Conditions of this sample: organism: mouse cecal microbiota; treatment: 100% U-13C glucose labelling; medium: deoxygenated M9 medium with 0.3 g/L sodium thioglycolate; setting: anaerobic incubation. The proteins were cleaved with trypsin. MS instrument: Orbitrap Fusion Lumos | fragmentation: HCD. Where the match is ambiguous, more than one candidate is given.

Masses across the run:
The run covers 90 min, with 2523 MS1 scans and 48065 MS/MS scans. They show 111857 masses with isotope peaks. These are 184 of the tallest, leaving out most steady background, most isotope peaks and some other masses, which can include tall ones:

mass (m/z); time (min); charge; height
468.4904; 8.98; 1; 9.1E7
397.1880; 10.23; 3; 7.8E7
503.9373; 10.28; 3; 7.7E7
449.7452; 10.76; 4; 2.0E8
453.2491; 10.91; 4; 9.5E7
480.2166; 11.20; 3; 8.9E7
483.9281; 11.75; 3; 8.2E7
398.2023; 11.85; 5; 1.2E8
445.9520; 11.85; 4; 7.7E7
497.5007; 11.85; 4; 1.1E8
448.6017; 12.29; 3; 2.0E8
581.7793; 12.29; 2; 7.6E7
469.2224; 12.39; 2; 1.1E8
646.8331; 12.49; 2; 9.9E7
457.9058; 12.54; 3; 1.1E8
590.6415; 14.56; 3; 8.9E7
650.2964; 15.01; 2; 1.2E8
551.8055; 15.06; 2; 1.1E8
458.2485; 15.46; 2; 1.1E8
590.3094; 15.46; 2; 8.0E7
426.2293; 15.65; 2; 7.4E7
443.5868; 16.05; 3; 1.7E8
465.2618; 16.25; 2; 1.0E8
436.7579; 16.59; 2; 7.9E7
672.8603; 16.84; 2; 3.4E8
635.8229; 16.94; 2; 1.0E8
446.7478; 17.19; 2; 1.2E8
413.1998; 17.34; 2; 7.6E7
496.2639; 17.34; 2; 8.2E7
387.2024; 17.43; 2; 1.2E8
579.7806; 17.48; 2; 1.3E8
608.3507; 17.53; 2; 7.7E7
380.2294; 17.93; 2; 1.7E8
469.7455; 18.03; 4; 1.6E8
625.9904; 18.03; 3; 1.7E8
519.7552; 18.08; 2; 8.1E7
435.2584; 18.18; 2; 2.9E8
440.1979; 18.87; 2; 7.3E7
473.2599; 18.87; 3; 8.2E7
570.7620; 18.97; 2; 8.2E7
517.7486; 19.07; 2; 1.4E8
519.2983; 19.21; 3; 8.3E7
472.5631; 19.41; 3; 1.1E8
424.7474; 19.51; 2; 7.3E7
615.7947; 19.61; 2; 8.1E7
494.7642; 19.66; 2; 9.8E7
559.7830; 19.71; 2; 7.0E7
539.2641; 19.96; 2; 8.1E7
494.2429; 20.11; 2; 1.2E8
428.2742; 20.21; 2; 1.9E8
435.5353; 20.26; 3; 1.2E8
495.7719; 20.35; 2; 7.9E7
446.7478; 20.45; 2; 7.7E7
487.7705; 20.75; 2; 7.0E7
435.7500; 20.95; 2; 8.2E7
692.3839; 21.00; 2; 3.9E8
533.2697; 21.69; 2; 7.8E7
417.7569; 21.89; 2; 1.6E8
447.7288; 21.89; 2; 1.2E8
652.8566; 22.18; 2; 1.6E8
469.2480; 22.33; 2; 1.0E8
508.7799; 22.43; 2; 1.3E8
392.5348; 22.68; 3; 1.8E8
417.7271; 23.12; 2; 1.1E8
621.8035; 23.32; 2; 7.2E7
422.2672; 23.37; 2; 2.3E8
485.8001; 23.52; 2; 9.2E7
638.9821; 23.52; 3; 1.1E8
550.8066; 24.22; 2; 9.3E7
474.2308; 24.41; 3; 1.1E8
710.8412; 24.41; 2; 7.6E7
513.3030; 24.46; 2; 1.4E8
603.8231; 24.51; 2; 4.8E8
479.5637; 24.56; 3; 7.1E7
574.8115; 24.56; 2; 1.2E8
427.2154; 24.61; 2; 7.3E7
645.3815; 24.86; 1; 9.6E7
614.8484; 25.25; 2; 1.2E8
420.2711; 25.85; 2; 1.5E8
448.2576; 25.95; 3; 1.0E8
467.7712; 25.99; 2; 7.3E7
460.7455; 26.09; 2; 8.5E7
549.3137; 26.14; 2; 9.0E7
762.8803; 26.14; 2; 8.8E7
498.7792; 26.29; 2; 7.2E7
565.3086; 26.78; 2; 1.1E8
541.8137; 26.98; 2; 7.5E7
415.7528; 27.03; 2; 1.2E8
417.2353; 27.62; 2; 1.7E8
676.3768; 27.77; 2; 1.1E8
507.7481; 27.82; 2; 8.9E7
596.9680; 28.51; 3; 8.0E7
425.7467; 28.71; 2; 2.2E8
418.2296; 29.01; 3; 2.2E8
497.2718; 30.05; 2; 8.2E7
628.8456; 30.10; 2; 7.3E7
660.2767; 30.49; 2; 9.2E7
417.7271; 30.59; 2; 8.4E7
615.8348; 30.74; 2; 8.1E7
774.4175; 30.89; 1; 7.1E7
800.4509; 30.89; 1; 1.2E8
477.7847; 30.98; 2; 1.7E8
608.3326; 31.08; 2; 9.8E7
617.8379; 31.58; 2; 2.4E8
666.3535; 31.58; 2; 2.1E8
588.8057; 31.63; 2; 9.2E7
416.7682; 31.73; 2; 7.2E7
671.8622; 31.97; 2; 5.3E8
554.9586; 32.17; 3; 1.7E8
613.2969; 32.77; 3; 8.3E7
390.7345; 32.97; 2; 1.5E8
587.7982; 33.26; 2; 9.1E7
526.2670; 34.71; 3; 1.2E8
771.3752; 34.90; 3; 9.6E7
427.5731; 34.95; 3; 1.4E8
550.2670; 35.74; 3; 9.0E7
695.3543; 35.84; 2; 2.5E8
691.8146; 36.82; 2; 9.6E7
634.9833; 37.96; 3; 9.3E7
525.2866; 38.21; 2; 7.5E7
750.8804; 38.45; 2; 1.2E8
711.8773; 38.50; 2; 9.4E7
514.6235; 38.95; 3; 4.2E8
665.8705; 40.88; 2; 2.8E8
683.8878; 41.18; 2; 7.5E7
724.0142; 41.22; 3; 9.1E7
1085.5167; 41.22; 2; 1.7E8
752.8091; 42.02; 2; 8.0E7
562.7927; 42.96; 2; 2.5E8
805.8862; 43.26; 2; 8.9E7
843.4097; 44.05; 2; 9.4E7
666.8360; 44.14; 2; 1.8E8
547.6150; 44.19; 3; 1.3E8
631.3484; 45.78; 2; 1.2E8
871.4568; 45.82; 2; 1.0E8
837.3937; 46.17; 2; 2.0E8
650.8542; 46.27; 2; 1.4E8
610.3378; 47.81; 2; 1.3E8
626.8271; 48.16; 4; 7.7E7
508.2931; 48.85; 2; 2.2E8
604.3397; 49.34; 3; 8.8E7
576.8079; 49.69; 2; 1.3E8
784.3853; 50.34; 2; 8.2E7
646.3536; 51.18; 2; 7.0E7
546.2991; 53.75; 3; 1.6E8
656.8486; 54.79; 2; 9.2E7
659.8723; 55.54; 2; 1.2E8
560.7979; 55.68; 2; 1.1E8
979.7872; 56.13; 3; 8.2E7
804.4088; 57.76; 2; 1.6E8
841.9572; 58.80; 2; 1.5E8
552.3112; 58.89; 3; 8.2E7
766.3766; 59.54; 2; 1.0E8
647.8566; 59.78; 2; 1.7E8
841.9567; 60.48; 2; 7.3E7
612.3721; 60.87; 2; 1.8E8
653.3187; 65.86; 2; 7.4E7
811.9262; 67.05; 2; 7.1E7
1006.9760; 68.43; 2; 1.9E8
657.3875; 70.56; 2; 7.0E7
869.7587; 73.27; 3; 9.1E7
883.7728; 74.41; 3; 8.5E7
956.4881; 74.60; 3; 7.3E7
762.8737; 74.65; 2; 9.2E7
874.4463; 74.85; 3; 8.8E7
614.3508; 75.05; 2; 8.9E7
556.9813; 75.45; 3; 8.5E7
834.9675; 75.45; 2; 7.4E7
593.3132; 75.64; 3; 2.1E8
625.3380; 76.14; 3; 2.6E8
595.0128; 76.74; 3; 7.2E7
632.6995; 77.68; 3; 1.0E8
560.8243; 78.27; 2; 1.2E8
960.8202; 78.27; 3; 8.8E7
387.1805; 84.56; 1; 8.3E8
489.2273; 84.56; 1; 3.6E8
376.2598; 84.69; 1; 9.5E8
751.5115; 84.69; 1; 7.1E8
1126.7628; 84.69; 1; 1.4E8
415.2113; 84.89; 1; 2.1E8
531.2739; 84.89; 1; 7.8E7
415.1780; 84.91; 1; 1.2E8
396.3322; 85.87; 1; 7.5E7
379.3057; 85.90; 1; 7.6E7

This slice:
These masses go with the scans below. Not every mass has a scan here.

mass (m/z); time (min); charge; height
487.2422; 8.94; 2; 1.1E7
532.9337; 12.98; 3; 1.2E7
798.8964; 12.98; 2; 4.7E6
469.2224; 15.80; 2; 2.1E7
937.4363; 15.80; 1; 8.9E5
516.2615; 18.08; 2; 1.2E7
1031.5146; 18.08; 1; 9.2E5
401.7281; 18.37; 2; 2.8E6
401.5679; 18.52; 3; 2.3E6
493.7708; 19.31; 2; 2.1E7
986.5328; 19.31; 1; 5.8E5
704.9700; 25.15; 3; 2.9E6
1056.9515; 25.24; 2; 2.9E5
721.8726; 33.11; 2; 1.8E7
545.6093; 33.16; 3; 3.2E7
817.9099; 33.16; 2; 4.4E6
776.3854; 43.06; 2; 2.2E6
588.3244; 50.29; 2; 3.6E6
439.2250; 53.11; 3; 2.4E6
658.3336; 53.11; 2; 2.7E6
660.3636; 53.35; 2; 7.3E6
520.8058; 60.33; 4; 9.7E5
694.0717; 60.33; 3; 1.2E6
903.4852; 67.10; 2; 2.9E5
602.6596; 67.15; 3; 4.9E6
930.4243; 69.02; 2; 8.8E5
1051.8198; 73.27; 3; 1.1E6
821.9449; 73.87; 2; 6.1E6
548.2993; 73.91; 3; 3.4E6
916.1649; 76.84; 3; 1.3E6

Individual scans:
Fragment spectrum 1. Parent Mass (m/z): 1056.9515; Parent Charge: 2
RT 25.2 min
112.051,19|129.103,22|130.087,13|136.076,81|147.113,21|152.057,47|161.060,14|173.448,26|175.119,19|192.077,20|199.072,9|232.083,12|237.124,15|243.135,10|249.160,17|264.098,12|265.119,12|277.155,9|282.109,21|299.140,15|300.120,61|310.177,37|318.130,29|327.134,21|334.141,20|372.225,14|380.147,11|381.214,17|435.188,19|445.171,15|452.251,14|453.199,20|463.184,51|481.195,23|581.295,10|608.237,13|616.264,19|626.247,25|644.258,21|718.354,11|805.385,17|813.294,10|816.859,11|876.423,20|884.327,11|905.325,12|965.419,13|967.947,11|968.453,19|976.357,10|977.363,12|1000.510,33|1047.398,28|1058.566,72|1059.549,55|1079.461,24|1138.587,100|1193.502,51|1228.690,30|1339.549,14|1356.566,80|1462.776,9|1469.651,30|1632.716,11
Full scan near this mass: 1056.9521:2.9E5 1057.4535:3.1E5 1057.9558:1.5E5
Explained peaks: 129.103 = y(1)-H2O, 130.087 = y(1)-NH3, 136.076 = imm. Y, 147.113 = y(1), 199.072 = b(2)-H2O, 237.124 = int TY-CO, 249.160 = int YI-CO, 265.119 = int TY, 277.155 = int YI, 299.140 = int YY-CO, 300.120 = b(3)-H2O, 310.177 = y(2), 318.130 = b(3), 327.134 = int YY, 381.214 = y(3), 435.188 = int EAAY, 452.251 = y(4), 453.199 = a(4), 463.184 = b(4)-H2O, 481.195 = b(4), 581.295 = y(5), 616.264 = a(5), 626.247 = b(5)-H2O, 644.258 = b(5), 718.354 = y(6), 805.385 = y(7), 816.859 = y(13)++, 965.419 = y(8), 1079.461 = y(9), 1193.502 = y(10), 1339.549 = y(11)-NH3, 1356.566 = y(11), 1469.651 = y(12), 1632.716 = y(13)
Potential peptides:
1) ESTYYIYNNC(+57.02)SHEAAYK	99%

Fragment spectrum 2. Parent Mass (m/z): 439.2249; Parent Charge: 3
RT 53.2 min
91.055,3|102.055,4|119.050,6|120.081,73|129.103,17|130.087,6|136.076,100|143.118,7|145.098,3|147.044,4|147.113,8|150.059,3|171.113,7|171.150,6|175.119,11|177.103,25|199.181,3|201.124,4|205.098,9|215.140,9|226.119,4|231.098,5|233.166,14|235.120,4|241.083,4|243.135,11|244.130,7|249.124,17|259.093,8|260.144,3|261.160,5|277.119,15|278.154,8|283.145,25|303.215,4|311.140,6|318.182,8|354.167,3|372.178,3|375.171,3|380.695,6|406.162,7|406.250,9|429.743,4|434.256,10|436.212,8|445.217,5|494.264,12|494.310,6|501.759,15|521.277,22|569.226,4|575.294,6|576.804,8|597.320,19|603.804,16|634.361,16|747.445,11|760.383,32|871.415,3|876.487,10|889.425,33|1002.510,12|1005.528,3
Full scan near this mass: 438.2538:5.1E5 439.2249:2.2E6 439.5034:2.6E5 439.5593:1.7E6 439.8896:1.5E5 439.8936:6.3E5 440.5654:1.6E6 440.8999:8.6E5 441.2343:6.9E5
Explained peaks: 102.055 = imm. E, 120.081 = imm. F, 129.103 = y(1)-H2O, 130.087 = y(1)-NH3, 136.076 = imm. Y, 147.113 = y(1), 215.140 = int EL-CO, 231.098 = int EE-CO, 241.083 = int EE-H2O, 243.135 = int EL, 244.130 = int DK, 249.124 = int FE-CO, 259.093 = int EE, 260.144 = y(2)-H2O, 277.119 = int FE, 278.154 = y(2), 283.145 = a(2), 311.140 = b(2), 354.167 = int EEL-H2O, 372.178 = int EEL, 375.171 = int DKM, 406.162 = int FEE, 406.250 = y(3), 429.743 = y(7)-H2O++, 494.264 = y(8)-H2O++, 521.277 = y(4), 569.226 = b(4), 576.804 = y(9)++, 634.361 = y(5), 747.445 = y(6), 876.487 = y(7), 1005.528 = y(8)
Potential peptides:
1) YFEELIDKMK	99%

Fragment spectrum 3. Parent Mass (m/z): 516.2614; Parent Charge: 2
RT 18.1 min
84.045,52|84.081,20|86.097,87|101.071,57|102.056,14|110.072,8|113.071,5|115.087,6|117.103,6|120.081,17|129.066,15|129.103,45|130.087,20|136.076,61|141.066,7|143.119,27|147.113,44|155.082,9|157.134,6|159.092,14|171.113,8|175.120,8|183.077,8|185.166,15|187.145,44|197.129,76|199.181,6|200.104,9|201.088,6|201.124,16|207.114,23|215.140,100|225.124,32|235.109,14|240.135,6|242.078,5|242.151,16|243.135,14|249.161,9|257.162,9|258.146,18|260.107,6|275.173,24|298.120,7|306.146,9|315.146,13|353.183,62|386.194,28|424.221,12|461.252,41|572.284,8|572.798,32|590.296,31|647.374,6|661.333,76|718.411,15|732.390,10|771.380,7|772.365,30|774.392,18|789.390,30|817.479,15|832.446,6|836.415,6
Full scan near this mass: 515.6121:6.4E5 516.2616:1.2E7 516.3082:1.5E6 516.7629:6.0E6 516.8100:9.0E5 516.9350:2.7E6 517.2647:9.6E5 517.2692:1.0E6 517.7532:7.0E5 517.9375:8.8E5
Explained peaks: 84.045 = imm. E-H2O, 84.081 = imm. K-NH3, 86.097 = imm. L/I, 101.071 = imm. Q, 102.056 = a(1), 129.103 = y(1)-H2O, 130.087 = y(1)-NH3, 147.113 = y(1), 159.092 = imm. W, 183.077 = int AE-H2O, 200.104 = int QA, 201.088 = int AE, 215.140 = a(2), 225.124 = b(2)-H2O, 242.151 = int LQ, 243.135 = b(2), 257.162 = y(2)-H2O, 258.146 = y(2)-NH3, 275.173 = y(2), 315.146 = int WQ, 353.183 = b(3)-H2O, 386.194 = y(6)-H2O++, 424.221 = b(4)-H2O, 461.252 = y(3), 572.284 = y(4)-H2O, 590.296 = y(4), 661.333 = y(5), 771.380 = y(6)-H2O, 772.365 = y(6)-NH3, 789.390 = y(6)
Potential peptides:
1) ELQAEWQK	99%

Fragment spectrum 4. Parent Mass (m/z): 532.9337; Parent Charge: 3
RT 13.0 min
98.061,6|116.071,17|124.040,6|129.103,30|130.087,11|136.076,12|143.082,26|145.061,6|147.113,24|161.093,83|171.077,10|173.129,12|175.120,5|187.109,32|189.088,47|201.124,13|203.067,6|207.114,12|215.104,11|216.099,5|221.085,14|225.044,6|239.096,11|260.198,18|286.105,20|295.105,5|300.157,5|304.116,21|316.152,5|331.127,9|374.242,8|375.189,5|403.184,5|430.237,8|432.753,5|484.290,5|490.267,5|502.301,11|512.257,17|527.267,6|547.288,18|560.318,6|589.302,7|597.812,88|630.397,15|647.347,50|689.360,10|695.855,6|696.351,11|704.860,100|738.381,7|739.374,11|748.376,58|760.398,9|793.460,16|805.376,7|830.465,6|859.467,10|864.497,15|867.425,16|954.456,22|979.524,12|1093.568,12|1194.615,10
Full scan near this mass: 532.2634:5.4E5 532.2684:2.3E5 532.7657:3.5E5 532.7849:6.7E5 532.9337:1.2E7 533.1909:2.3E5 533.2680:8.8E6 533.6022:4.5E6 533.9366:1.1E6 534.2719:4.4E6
Explained peaks: 129.103 = y(1)-H2O, 130.087 = y(1)-NH3, 136.076 = imm. Y, 147.113 = y(1), 161.093 = a(2), 171.077 = b(2)-H2O, 173.129 = int VT-CO, 187.109 = int DV-CO, 189.088 = b(2), 201.124 = int VT, 203.067 = int SD, 215.104 = int DV, 216.099 = int TN, 260.198 = y(2), 286.105 = b(3)-H2O, 304.116 = b(3), 316.152 = int DVT, 331.127 = int TND, 374.242 = y(3), 375.189 = a(4), 403.184 = b(4), 432.753 = y(7)++, 484.290 = y(4)-H2O, 490.267 = y(8)++, 502.301 = y(4), 547.288 = y(9)++, 589.302 = y(10)-NH3++, 597.812 = y(10)++, 630.397 = y(5), 647.347 = y(11)++, 695.855 = y(12)-H2O++, 696.351 = y(12)-NH3++, 704.860 = y(12)++, 739.374 = y(13)-H2O++, 748.376 = y(13)++, 793.460 = y(6), 864.497 = y(7), 979.524 = y(8), 1093.568 = y(9), 1194.615 = y(10)
Potential peptides:
1) TSDVTNDAYKQNLK	99%

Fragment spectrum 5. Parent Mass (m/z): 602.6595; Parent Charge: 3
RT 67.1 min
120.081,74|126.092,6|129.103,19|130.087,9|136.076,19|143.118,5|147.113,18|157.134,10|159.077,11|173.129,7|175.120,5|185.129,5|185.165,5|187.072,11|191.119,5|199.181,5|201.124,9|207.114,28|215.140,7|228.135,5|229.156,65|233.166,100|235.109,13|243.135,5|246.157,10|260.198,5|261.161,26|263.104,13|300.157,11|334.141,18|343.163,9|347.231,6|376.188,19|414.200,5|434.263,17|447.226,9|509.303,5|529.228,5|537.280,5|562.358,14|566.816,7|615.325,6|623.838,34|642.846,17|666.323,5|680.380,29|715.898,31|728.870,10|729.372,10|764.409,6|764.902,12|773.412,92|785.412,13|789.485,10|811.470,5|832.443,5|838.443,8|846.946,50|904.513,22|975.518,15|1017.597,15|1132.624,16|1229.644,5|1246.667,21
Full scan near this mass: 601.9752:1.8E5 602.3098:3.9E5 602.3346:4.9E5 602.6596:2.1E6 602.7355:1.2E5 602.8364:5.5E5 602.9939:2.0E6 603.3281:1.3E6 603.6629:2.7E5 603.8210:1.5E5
Explained peaks: 120.081 = imm. F, 129.103 = y(1)-H2O, 130.087 = y(1)-NH3, 147.113 = y(1), 157.134 = int AL-CO, 159.077 = int DA-CO, 173.129 = int TV-CO, 185.129 = int AL, 187.072 = int DA, 201.124 = int TV, 228.135 = int LN, 229.156 = y(2)-NH3, 233.166 = a(2), 235.109 = int FD-CO, 261.161 = b(2), 263.104 = int FD, 300.157 = int DAL, 334.141 = int FDA, 343.163 = int LND, 347.231 = y(3), 376.188 = b(3), 414.200 = int DALN, 434.263 = y(4), 447.226 = b(4), 509.303 = y(9)++, 562.358 = y(5), 566.816 = y(10)++, 615.325 = y(11)-NH3++, 623.838 = y(11)++, 680.380 = y(12)++, 715.898 = y(13)++, 764.409 = y(14)-H2O++, 764.902 = y(14)-NH3++, 773.412 = y(14)++, 789.485 = y(7), 846.946 = y(15)++, 1017.597 = y(9), 1132.624 = y(10), 1229.644 = y(11)-NH3, 1246.667 = y(11)
Potential peptides:
1) IFDALNDVENIKSTVK	99%

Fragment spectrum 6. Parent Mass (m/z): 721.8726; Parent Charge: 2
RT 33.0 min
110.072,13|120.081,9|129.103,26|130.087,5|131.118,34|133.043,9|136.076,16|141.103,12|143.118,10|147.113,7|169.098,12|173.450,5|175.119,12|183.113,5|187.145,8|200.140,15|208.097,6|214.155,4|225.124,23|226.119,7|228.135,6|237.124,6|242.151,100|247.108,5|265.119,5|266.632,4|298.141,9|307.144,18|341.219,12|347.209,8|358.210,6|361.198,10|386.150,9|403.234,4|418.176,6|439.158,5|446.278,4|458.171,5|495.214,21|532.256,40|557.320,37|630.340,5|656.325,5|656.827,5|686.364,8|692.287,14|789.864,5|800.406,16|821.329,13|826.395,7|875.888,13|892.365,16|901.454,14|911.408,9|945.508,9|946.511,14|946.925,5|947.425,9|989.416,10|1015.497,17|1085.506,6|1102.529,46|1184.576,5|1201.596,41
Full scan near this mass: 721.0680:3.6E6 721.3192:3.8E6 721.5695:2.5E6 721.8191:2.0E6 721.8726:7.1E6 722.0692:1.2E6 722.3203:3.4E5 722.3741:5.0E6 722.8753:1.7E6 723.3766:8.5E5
Explained peaks: 175.119 = y(1), 200.140 = int QV-CO, 214.155 = a(2), 225.124 = b(2)-NH3, 228.135 = int QV, 242.151 = b(2), 341.219 = b(3), 361.198 = y(2), 557.320 = y(4), 656.325 = y(11)-H2O++, 656.827 = y(11)-H2O++ isotope, 686.364 = y(5), 800.406 = y(6), 901.454 = y(7), 1015.497 = y(8), 1085.506 = y(9)-NH3, 1102.529 = y(9), 1184.576 = y(10)-NH3, 1201.596 = y(10)
Potential peptides:
1) LQVSNTNEPVWR	99%

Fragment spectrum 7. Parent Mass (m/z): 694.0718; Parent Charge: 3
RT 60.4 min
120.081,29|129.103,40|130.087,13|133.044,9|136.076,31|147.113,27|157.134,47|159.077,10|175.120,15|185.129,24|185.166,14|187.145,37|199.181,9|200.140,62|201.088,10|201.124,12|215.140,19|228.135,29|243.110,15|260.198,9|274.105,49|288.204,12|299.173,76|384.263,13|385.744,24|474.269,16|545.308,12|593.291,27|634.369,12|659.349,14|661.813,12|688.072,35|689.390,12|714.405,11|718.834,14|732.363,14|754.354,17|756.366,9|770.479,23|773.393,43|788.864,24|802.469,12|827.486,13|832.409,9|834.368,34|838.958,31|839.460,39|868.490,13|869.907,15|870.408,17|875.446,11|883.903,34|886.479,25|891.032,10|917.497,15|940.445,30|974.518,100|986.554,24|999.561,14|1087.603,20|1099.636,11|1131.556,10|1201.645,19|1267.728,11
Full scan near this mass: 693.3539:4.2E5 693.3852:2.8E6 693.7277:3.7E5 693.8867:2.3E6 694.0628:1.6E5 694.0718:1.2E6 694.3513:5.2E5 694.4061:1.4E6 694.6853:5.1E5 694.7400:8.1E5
Explained peaks: 129.103 = y(1)-H2O, 130.087 = y(1)-NH3, 147.113 = y(1), 201.088 = b(2), 260.198 = y(2), 385.744 = y(7)++, 688.072 = precursor-H2O+++, 770.479 = y(7), 868.490 = b(8), 891.032 = y(16)++, 986.554 = y(9), 1099.636 = y(10)
Potential peptides:
1) EAVKNVLNILTDPKEGVIK	90%
Another precursor seems to contribute: AINIGDLDTLAAAK [z=2] - 185.129 = b(2), 299.173 = b(3), 802.469 = y(8), 917.497 = y(9), 974.518 = y(10), 1087.603 = y(11), 1201.645 = y(12)

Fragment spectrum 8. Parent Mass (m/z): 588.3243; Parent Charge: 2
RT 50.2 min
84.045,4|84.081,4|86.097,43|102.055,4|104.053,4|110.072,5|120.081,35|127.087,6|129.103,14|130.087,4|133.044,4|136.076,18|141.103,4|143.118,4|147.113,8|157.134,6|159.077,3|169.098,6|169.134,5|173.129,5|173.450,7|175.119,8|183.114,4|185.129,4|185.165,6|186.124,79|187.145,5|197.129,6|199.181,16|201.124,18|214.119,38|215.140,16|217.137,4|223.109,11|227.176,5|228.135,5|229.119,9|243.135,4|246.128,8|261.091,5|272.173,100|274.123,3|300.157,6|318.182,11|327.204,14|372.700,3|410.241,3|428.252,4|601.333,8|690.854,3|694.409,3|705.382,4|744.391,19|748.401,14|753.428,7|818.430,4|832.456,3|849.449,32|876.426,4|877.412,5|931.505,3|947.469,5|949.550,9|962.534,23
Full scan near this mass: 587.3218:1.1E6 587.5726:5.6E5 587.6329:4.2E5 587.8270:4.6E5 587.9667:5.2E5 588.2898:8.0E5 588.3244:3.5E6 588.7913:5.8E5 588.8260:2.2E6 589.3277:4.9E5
Explained peaks: 86.097 = imm. L/I, 120.081 = imm. F, 175.119 = y(1), 186.124 = a(2), 187.145 = int IT-CO, 197.129 = int IT-H2O, 201.124 = int ID-CO, 214.119 = b(2), 215.140 = int IT, 229.119 = int ID, 272.173 = y(2), 327.204 = b(3), 410.241 = b(4)-H2O, 428.252 = b(4), 601.333 = y(5), 748.401 = y(6), 849.449 = y(7), 962.534 = y(8)
Potential peptides:
1) NVITFTIDPR	99%

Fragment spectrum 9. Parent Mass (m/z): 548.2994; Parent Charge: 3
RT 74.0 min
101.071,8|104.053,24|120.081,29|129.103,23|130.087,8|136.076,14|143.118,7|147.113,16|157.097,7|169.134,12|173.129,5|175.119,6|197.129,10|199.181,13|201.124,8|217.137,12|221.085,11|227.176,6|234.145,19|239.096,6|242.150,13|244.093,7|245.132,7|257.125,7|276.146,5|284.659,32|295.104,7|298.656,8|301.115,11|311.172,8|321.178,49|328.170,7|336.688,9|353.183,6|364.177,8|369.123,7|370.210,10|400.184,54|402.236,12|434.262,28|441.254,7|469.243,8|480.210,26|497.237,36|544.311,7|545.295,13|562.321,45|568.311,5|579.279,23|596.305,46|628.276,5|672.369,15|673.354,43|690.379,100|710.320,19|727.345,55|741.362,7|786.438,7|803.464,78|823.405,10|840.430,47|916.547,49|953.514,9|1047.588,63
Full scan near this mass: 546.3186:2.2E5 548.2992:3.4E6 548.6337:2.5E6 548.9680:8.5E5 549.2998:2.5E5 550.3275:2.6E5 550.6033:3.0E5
Explained peaks: 101.071 = imm. Q, 104.053 = imm. M, 129.103 = a(2), 130.087 = y(1)-NH3, 147.113 = y(1), 157.097 = b(2), 169.134 = int PV-CO, 173.129 = int IS-CO, 197.129 = int PV, 199.181 = int LL-CO, 201.124 = int IS, 217.137 = int ML-CO, 227.176 = int LL, 234.145 = y(2), 242.150 = int LQ, 244.093 = int EN, 245.132 = int ML, 257.125 = int QQ, 301.115 = int GEN, 311.172 = int NPV, 321.178 = y(3), 328.170 = int PVM, 336.688 = y(6)-H2O++, 370.210 = int LQQ, 400.184 = b(4), 402.236 = y(7)++, 434.262 = y(4), 441.254 = int PVML, 469.243 = a(5), 480.210 = b(5)-NH3, 497.237 = b(5), 544.311 = y(5)-H2O, 545.295 = y(5)-NH3, 562.321 = y(5), 568.311 = a(6), 579.279 = b(6)-NH3, 596.305 = b(6), 672.369 = y(6)-H2O, 673.354 = y(6)-NH3, 690.379 = y(6), 710.320 = b(7)-NH3, 727.345 = b(7), 786.438 = y(7)-NH3, 803.464 = y(7), 823.405 = b(8)-NH3, 840.430 = b(8), 916.547 = y(8), 953.514 = b(9), 1047.588 = y(9)
Potential peptides:
1) VGENPVMLLQQISSK	99%

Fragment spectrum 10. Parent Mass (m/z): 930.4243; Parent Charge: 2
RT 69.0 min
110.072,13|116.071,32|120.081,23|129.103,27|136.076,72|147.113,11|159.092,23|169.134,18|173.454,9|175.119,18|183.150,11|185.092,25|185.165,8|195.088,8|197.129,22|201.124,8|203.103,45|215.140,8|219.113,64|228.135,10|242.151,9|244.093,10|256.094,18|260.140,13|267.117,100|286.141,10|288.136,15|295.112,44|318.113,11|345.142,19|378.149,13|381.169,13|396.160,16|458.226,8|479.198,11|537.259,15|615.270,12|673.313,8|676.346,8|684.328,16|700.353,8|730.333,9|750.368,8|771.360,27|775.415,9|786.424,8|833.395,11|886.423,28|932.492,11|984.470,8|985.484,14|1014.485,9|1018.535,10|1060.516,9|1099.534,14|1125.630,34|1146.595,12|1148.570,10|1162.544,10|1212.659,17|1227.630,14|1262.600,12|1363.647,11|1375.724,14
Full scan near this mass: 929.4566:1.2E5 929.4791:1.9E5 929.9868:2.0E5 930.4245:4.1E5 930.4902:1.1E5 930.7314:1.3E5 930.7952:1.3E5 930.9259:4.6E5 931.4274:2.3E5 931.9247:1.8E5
Explained peaks: 110.072 = imm. H, 116.071 = y(1), 120.081 = imm. F, 136.076 = imm. Y, 159.092 = imm. W, 185.092 = y(2)-H2O, 195.088 = int GH, 203.103 = y(2), 267.117 = a(2), 295.112 = b(2), 378.149 = b(3)-H2O, 381.169 = int GHW, 396.160 = b(3), 479.198 = b(4)-H2O, 673.313 = y(5), 730.333 = y(6), 886.423 = y(8), 985.484 = y(9), 1099.534 = y(10), 1262.600 = y(11), 1363.647 = y(12)
Potential peptides:
1) YMTTTYNVGVGHWFSP	99%

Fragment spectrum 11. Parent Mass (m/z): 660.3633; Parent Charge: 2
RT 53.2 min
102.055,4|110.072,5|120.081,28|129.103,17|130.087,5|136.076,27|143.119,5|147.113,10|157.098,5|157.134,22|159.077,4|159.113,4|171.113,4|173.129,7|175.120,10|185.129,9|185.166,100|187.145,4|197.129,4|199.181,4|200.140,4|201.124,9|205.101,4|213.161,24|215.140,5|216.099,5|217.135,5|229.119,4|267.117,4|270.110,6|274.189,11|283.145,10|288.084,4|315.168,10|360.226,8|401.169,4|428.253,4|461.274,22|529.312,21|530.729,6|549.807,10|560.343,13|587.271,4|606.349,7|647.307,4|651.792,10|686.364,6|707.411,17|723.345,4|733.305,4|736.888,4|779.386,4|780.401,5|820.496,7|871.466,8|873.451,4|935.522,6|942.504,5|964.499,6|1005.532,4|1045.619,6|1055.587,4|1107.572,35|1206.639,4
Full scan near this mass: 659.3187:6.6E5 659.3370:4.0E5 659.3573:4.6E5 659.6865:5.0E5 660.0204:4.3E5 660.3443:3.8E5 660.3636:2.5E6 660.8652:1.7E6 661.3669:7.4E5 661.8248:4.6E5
Explained peaks: 120.081 = imm. F, 129.103 = y(1)-H2O, 130.087 = y(1)-NH3, 147.113 = y(1), 157.098 = int VG, 173.129 = int VT-CO, 185.166 = a(2), 201.124 = int VT, 213.161 = b(2), 216.099 = int TN, 229.119 = int DL, 288.084 = int GDD, 315.168 = int VTN, 360.226 = y(3), 401.169 = int GDDL, 461.274 = y(4), 560.343 = y(5), 707.411 = y(6), 820.496 = y(7), 935.522 = y(8), 942.504 = b(9)-H2O, 1107.572 = y(10), 1206.639 = y(11)
Potential peptides:
1) LVGDDLFVTNVK	99%

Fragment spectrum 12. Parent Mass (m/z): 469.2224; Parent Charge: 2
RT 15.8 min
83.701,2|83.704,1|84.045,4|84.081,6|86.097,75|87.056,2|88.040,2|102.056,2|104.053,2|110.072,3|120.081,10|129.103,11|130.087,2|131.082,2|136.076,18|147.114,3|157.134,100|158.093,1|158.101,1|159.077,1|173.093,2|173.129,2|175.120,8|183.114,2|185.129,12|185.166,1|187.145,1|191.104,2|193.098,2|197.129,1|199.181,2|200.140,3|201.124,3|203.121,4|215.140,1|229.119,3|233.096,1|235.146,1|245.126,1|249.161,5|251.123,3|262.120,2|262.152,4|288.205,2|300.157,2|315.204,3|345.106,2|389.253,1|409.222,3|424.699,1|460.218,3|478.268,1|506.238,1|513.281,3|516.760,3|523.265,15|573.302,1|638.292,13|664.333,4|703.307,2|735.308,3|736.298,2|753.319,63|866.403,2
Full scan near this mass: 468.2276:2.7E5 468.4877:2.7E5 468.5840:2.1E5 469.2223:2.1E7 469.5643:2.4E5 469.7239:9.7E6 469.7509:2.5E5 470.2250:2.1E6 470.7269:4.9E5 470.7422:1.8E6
Explained peaks: 86.097 = imm. L/I, 87.056 = imm. N, 88.040 = imm. D, 120.081 = imm. F, 157.134 = a(2), 158.093 = y(1)-NH3, 175.120 = y(1), 185.129 = b(2), 201.124 = int ID-CO, 229.119 = int ID, 245.126 = y(2)-NH3, 262.120 = int NF, 262.152 = y(2), 300.157 = b(3), 345.106 = int DDN, 409.222 = y(3), 424.699 = y(7)-H2O++, 460.218 = precursor-H2O++, 506.238 = y(4)-NH3, 523.265 = y(4), 638.292 = y(5), 735.308 = y(6)-H2O, 736.298 = y(6)-NH3, 753.319 = y(6), 866.403 = y(7)
Potential peptides:
1) AIDDNFSR	99%

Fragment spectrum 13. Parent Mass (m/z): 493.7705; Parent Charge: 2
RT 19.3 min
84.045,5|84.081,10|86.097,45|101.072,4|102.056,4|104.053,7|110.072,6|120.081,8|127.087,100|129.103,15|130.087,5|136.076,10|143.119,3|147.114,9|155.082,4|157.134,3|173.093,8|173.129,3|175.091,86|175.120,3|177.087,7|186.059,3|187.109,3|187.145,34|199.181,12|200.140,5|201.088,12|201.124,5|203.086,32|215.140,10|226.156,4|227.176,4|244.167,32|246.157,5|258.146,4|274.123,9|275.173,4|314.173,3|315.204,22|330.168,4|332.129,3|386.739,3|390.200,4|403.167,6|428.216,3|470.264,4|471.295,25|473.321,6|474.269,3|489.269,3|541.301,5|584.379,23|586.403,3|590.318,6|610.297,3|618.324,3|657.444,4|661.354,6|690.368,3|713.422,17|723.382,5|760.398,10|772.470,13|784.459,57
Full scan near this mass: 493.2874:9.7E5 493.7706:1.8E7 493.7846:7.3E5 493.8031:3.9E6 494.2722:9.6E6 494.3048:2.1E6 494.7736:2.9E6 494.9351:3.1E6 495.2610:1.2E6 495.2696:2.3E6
Explained peaks: 84.045 = imm. E-H2O, 84.081 = imm. K-NH3, 86.097 = imm. L/I, 102.056 = imm. E, 104.053 = imm. M, 129.103 = y(1)-H2O, 130.087 = y(1)-NH3, 147.114 = y(1), 173.093 = int AE-CO, 175.091 = a(2), 201.088 = int AE, 203.086 = b(2), 226.156 = y(2)-H2O, 244.167 = y(2), 274.123 = b(3), 314.173 = int AEI, 315.204 = y(3), 332.129 = int MAE, 403.167 = b(4), 471.295 = y(5), 584.379 = y(6), 713.422 = y(7), 784.459 = y(8)
Potential peptides:
1) AMAEIGVAPK	99%

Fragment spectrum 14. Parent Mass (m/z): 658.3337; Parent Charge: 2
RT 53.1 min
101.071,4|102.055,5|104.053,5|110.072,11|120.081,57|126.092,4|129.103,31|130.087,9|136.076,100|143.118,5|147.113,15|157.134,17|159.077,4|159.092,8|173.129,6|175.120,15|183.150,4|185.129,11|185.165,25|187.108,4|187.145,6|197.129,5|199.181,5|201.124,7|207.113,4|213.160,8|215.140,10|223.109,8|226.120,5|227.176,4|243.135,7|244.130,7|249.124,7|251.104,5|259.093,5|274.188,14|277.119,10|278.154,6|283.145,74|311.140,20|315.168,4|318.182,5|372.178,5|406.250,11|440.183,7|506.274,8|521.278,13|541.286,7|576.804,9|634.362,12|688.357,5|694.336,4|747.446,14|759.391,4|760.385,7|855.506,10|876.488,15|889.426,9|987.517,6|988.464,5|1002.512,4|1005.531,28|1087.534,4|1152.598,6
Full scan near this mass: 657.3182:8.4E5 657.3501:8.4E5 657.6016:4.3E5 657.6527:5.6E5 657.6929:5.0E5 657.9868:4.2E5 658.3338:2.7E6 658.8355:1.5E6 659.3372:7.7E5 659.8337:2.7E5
The same neutral mass as scan 2, in a different charge state and at about the same time. The peaks in common include that scan's y(2), y(3), y(4), y(5), y(6), y(7), y(8) and y(9)++.
Explained peaks: 102.055 = imm. E, 104.053 = imm. M, 120.081 = imm. F, 129.103 = y(1)-H2O, 130.087 = y(1)-NH3, 136.076 = imm. Y, 147.113 = y(1), 199.181 = int LI-CO, 215.140 = int EL-CO, 227.176 = int LI, 243.135 = int EL, 244.130 = int DK, 249.124 = int FE-CO, 259.093 = int EE, 277.119 = int FE, 278.154 = y(2), 283.145 = a(2), 311.140 = b(2), 372.178 = int EEL, 406.250 = y(3), 440.183 = b(3), 521.278 = y(4), 576.804 = y(9)++, 634.362 = y(5), 747.446 = y(6), 876.488 = y(7), 987.517 = y(8)-H2O, 1005.531 = y(8), 1152.598 = y(9)
Potential peptides:
1) YFEELIDKMK	99%
Another precursor seems to contribute: LASYADVYVNDAFGTAHR [z=3] - 175.120 = y(1), 185.129 = b(2), 541.286 = y(5), 688.357 = y(6), 759.391 = y(7), 988.464 = y(9), 1087.534 = y(10)

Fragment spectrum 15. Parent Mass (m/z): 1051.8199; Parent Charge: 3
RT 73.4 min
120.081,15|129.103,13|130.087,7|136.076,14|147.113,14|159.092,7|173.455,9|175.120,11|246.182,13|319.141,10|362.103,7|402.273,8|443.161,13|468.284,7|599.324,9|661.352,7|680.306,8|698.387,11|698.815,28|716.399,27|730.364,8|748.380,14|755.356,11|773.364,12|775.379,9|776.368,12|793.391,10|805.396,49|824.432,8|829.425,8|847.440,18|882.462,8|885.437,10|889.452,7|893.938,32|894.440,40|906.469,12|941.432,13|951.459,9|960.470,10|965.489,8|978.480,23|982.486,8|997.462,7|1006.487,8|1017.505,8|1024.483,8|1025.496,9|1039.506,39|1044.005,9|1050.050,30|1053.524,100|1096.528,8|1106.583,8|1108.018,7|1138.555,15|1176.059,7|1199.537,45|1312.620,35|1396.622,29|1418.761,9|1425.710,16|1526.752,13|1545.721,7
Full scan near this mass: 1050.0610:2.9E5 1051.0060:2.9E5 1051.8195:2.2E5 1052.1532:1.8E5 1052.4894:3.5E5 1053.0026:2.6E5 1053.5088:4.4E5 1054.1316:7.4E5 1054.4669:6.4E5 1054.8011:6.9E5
Explained peaks: nothing assigned
Potential peptides: unassigned

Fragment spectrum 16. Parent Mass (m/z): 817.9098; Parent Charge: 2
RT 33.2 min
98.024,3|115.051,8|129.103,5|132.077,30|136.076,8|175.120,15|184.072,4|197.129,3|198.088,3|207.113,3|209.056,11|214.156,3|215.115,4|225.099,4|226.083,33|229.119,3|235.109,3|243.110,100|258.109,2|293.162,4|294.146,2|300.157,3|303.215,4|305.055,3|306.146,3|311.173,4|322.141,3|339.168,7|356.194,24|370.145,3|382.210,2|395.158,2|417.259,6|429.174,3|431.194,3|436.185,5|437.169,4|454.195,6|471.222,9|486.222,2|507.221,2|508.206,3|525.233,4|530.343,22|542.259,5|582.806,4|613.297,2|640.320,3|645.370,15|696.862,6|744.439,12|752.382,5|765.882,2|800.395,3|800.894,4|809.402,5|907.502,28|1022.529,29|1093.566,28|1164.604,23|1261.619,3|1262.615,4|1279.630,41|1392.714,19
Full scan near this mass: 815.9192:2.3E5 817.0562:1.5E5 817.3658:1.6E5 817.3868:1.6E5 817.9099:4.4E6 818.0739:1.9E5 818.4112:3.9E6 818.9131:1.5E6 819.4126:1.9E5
Explained peaks: 136.076 = imm. Y, 175.120 = y(1), 215.115 = a(2), 225.099 = b(2)-H2O, 226.083 = b(2)-NH3, 229.119 = int ID, 243.110 = b(2), 258.109 = int DAA, 300.157 = int IDA, 303.215 = y(2), 339.168 = b(3)-NH3, 356.194 = b(3), 417.259 = y(3), 454.195 = b(4)-NH3, 471.222 = b(4), 525.233 = b(5)-NH3, 530.343 = y(4), 542.259 = b(5), 582.806 = y(10)++, 613.297 = b(6), 640.320 = y(11)++, 645.370 = y(5), 696.862 = y(12)++, 744.439 = y(6), 752.382 = y(13)-NH3++, 809.402 = precursor-NH3++, 907.502 = y(7), 1022.529 = y(8), 1093.566 = y(9), 1164.604 = y(10), 1261.619 = y(11)-H2O, 1262.615 = y(11)-NH3, 1279.630 = y(11), 1392.714 = y(12)
Potential peptides:
1) NQIDAADYVDLNKR	99%

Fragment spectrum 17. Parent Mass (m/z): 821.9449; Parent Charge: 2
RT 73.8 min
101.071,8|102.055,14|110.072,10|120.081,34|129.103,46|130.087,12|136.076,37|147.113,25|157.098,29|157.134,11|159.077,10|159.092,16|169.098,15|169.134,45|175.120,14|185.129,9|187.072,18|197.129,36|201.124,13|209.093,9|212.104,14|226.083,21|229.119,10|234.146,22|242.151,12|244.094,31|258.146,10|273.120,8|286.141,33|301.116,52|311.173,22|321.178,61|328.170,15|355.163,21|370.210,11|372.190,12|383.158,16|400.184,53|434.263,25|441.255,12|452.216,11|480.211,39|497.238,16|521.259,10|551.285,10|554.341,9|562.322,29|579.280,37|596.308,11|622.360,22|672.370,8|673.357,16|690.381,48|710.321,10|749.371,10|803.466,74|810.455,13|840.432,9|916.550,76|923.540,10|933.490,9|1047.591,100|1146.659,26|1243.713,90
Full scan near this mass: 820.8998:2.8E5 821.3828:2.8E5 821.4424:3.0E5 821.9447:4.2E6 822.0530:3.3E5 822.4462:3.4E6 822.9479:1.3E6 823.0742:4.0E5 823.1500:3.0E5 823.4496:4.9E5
Same neutral mass as scan 9, at another charge and at about the same time. Recurring here: that scan's y(2), y(3), y(4), y(5), y(6), y(7), y(8) and y(9).
Explained peaks: 101.071 = imm. Q, 102.055 = imm. E, 129.103 = a(2), 130.087 = y(1)-NH3, 147.113 = y(1), 157.098 = b(2), 159.077 = int GE-CO, 169.134 = int PV-CO, 187.072 = int GE, 197.129 = int PV, 201.124 = int IS, 212.104 = int NP, 226.083 = int EN-H2O, 234.146 = y(2), 242.151 = int LQ, 244.094 = int EN, 258.146 = a(3), 286.141 = b(3), 301.116 = int GEN, 311.173 = int NPV, 321.178 = y(3), 328.170 = int PVM, 370.210 = int LQQ, 372.190 = a(4), 383.158 = b(4)-NH3, 400.184 = b(4), 434.263 = y(4), 441.255 = int PVML, 480.211 = b(5)-NH3, 497.238 = b(5), 554.341 = int PVMLL, 562.322 = y(5), 579.280 = b(6)-NH3, 596.308 = b(6), 622.360 = y(11)++, 672.370 = y(6)-H2O, 673.357 = y(6)-NH3, 690.381 = y(6), 710.321 = b(7)-NH3, 803.466 = y(7), 840.432 = b(8), 916.550 = y(8), 1047.591 = y(9), 1146.659 = y(10), 1243.713 = y(11)
Potential peptides:
1) VGENPVMLLQQISSK	99%

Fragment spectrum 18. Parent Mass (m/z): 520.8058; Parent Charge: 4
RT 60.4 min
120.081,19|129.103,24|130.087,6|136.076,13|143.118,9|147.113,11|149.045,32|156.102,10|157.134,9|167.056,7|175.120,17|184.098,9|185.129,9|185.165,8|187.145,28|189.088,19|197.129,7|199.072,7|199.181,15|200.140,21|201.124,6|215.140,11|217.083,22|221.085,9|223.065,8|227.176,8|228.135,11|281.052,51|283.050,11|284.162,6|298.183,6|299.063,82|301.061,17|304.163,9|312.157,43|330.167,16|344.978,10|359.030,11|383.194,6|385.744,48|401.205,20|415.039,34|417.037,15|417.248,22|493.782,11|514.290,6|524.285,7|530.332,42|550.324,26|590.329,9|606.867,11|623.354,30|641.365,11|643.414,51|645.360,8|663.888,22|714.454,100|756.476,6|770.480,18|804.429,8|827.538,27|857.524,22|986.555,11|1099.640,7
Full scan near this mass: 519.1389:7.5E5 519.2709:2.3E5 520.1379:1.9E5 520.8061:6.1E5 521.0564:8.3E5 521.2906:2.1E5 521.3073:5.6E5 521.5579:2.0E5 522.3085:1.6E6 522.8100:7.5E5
Same neutral mass as scan 7, in a different charge state and at about the same time. Shared peaks include scan 7's y(1), y(7), y(7)++, y(9) and y(10).
Explained peaks: 129.103 = y(1)-H2O, 130.087 = y(1)-NH3, 147.113 = y(1), 385.744 = y(7)++, 493.782 = y(9)++, 524.285 = b(5)-H2O, 550.324 = y(10)++, 606.867 = y(11)++, 623.354 = b(6)-H2O, 641.365 = b(6), 663.888 = y(12)++, 770.480 = y(7), 986.555 = y(9), 1099.640 = y(10)
Potential peptides:
1) EAVKNVLNILTDPKEGVIK	90%

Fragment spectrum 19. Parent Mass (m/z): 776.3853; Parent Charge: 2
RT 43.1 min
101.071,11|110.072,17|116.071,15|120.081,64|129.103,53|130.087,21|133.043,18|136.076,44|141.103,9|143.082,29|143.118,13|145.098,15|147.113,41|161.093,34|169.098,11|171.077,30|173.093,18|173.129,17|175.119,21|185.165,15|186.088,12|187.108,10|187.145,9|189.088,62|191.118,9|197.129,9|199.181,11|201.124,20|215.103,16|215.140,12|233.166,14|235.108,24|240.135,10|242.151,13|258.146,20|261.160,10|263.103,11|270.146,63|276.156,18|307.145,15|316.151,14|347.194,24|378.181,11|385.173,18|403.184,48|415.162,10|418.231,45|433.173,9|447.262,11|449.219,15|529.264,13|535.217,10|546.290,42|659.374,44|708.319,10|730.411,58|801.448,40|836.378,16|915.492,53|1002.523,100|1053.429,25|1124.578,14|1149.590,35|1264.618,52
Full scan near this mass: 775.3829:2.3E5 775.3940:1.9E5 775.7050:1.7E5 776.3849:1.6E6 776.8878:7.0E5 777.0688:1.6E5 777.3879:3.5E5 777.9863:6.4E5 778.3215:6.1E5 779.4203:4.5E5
Explained peaks: 101.071 = imm. Q, 120.081 = imm. F, 129.103 = y(1)-H2O, 130.087 = y(1)-NH3, 143.082 = int AA, 147.113 = y(1), 161.093 = a(2), 171.077 = b(2)-H2O, 173.129 = int TV-CO, 186.088 = int NA, 187.108 = int VD-CO, 189.088 = b(2), 201.124 = int TV, 215.103 = int VD, 235.108 = int FS, 242.151 = int LQ, 258.146 = y(2)-H2O, 263.103 = int DF, 270.146 = b(3)-H2O, 276.156 = y(2), 316.151 = int TVD, 347.194 = y(3), 385.173 = b(4)-H2O, 403.184 = b(4), 418.231 = y(4), 529.264 = y(5)-NH3, 546.290 = y(5), 659.374 = y(6), 730.411 = y(7), 801.448 = y(8), 915.492 = y(9), 1002.523 = y(10), 1149.590 = y(11), 1264.618 = y(12)
Potential peptides:
1) STVDFSNAALQAAEK	99%

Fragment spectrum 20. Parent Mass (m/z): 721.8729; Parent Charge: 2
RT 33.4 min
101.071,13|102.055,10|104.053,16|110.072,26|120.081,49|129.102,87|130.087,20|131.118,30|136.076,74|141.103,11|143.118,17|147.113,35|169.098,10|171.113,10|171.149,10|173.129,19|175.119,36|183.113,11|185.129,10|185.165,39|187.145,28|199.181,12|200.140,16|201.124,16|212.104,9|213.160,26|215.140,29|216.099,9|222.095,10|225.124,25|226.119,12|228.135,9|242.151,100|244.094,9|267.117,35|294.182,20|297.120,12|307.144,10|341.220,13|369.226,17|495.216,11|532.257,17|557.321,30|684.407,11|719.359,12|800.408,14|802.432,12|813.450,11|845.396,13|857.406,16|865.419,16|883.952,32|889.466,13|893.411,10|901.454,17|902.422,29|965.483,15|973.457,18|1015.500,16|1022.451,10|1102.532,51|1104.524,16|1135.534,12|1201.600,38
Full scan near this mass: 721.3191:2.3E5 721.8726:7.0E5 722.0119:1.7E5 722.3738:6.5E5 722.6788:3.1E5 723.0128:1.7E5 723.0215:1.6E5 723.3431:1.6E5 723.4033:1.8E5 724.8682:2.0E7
Same precursor as scan 6 and at about the same time. Recurring here: that scan's b(3), y(1), y(4), y(6), y(7), y(8), y(9) and y(10).
Explained peaks: 101.071 = imm. Q, 102.055 = imm. E, 175.119 = y(1), 225.124 = b(2)-NH3, 242.151 = b(2), 341.220 = b(3), 557.321 = y(4), 800.408 = y(6), 901.454 = y(7), 1015.500 = y(8), 1102.532 = y(9), 1201.600 = y(10)
Potential peptides:
1) LQVSNTNEPVWR	99%

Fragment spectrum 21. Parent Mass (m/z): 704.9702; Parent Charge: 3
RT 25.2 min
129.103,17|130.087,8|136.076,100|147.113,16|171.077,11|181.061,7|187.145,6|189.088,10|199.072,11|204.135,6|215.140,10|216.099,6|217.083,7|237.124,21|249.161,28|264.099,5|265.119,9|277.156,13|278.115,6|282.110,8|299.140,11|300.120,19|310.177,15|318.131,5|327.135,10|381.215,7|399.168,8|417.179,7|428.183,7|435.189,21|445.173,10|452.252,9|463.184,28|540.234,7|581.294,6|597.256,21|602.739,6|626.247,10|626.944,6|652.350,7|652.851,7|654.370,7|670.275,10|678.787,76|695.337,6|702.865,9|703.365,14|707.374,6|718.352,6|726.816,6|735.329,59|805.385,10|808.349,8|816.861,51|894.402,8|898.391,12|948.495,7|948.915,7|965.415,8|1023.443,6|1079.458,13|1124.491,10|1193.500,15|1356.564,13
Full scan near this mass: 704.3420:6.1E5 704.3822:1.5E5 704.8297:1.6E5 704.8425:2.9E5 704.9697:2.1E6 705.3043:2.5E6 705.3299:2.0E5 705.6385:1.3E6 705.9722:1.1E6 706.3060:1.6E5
The same neutral mass as scan 1, at another charge and at about the same time. Recurring here: scan 1's y(5), y(6), y(7), y(8), y(9), y(10), y(11) and y(13)++.
Explained peaks: 129.103 = y(1)-H2O, 130.087 = y(1)-NH3, 136.076 = imm. Y, 147.113 = y(1), 189.088 = a(2), 199.072 = b(2)-H2O, 217.083 = b(2), 237.124 = int TY-CO, 249.161 = int YI-CO, 265.119 = int TY, 277.156 = int YI, 278.115 = int YN, 299.140 = int YY-CO, 300.120 = b(3)-H2O, 310.177 = y(2), 318.131 = b(3), 327.135 = int YY, 381.215 = y(3), 428.183 = int TYY, 435.189 = int EAAY, 452.252 = y(4), 463.184 = b(4)-H2O, 540.234 = y(9)++, 581.294 = y(5), 597.256 = y(10)++, 626.247 = b(5)-H2O, 670.275 = y(11)-NH3++, 678.787 = y(11)++, 718.352 = y(6), 726.816 = y(12)-NH3++, 735.329 = y(12)++, 805.385 = y(7), 808.349 = y(13)-NH3++, 816.861 = y(13)++, 898.391 = y(14)++, 948.915 = y(15)++, 965.415 = y(8), 1079.458 = y(9), 1193.500 = y(10), 1356.564 = y(11)
Potential peptides:
1) ESTYYIYNNC(+57.02)SHEAAYK	99%

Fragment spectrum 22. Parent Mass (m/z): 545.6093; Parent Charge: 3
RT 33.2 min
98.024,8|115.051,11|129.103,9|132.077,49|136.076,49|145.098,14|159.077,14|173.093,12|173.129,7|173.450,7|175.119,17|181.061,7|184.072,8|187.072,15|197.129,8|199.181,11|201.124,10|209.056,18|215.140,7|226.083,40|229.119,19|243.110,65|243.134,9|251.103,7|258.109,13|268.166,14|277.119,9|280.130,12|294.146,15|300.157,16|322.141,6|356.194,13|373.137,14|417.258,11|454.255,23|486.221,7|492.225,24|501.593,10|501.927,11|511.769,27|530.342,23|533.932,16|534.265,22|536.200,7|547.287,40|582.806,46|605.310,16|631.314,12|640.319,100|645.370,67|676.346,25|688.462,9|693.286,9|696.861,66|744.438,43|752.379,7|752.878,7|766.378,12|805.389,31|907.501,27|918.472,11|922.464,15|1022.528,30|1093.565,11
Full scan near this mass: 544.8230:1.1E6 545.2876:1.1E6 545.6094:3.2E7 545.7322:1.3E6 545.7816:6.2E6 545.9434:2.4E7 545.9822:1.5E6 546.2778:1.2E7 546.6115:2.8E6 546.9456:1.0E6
The same neutral mass as scan 16, at another charge and at about the same time. Shared peaks include scan 16's y(5), y(6), y(7), y(8), y(9), y(10)++, y(11)++ and y(12)++.
Explained peaks: 136.076 = imm. Y, 159.077 = int DA-CO, 175.119 = y(1), 187.072 = int DA, 201.124 = int ID-CO, 226.083 = b(2)-NH3, 229.119 = int ID, 243.110 = b(2), 258.109 = int DAA, 300.157 = int IDA, 356.194 = b(3), 373.137 = int DAAD, 417.258 = y(3), 454.255 = y(7)++, 511.769 = y(8)++, 530.342 = y(4), 547.287 = y(9)++, 582.806 = y(10)++, 631.314 = y(11)-H2O++, 640.319 = y(11)++, 645.370 = y(5), 696.861 = y(12)++, 744.438 = y(6), 752.379 = y(13)-NH3++, 752.878 = y(13)-NH3++ isotope, 907.501 = y(7), 1022.528 = y(8), 1093.565 = y(9)
Potential peptides:
1) NQIDAADYVDLNKR	99%
Another precursor seems to contribute: ATIEALGEMR [z=2] - 173.093 = b(2), 492.225 = y(4), 605.310 = y(5), 676.346 = y(6), 805.389 = y(7), 918.472 = y(8)

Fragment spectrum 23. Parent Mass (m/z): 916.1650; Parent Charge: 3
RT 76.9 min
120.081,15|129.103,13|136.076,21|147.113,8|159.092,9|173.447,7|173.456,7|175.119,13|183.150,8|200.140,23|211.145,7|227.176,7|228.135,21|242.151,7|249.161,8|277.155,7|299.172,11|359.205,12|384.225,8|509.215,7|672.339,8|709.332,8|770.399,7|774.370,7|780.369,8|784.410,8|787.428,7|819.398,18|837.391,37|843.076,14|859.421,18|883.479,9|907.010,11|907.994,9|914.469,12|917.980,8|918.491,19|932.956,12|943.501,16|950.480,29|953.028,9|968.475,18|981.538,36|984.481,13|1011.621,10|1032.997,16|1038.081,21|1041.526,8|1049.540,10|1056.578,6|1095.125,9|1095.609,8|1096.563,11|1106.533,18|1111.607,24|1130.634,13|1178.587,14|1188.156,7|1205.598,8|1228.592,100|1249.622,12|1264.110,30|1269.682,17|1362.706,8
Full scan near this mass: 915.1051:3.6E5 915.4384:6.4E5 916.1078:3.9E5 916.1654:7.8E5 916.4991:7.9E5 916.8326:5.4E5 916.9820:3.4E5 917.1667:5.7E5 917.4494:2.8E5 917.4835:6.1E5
Explained peaks: 129.103 = y(1)-H2O, 136.076 = imm. Y, 147.113 = y(1), 672.339 = b(7), 953.028 = y(18)++, 981.538 = y(19)++, 1038.081 = y(20)++
Potential peptides:
1) MGIADALLGGATYSTADTVRPALQLIK	60%

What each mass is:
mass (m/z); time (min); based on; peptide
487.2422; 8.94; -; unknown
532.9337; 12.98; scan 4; TSDVTNDAYKQNLK
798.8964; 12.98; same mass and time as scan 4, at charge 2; TSDVTNDAYKQNLK
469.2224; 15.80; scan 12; AIDDNFSR
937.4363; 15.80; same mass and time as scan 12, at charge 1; AIDDNFSR
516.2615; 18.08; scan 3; ELQAEWQK
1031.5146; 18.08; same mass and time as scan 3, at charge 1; ELQAEWQK
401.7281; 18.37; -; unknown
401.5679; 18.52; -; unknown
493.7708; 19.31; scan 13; AMAEIGVAPK
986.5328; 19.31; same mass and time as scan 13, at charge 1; AMAEIGVAPK
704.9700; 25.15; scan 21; ESTYYIYNNC(+57.02)SHEAAYK
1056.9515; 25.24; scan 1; ESTYYIYNNC(+57.02)SHEAAYK
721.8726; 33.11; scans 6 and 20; LQVSNTNEPVWR
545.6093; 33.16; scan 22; NQIDAADYVDLNKR
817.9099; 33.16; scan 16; NQIDAADYVDLNKR
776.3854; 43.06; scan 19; STVDFSNAALQAAEK
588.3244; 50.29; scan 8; NVITFTIDPR
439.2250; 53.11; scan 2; YFEELIDKMK
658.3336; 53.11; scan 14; YFEELIDKMK
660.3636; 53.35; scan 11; LVGDDLFVTNVK
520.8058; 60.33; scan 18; EAVKNVLNILTDPKEGVIK
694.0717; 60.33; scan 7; EAVKNVLNILTDPKEGVIK
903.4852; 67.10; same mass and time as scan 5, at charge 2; IFDALNDVENIKSTVK
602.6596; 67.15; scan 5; IFDALNDVENIKSTVK
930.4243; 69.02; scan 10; YMTTTYNVGVGHWFSP
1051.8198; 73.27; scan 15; unknown
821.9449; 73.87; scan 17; VGENPVMLLQQISSK
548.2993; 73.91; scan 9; VGENPVMLLQQISSK
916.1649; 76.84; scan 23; MGIADALLGGATYSTADTVRPALQLIK (uncertain)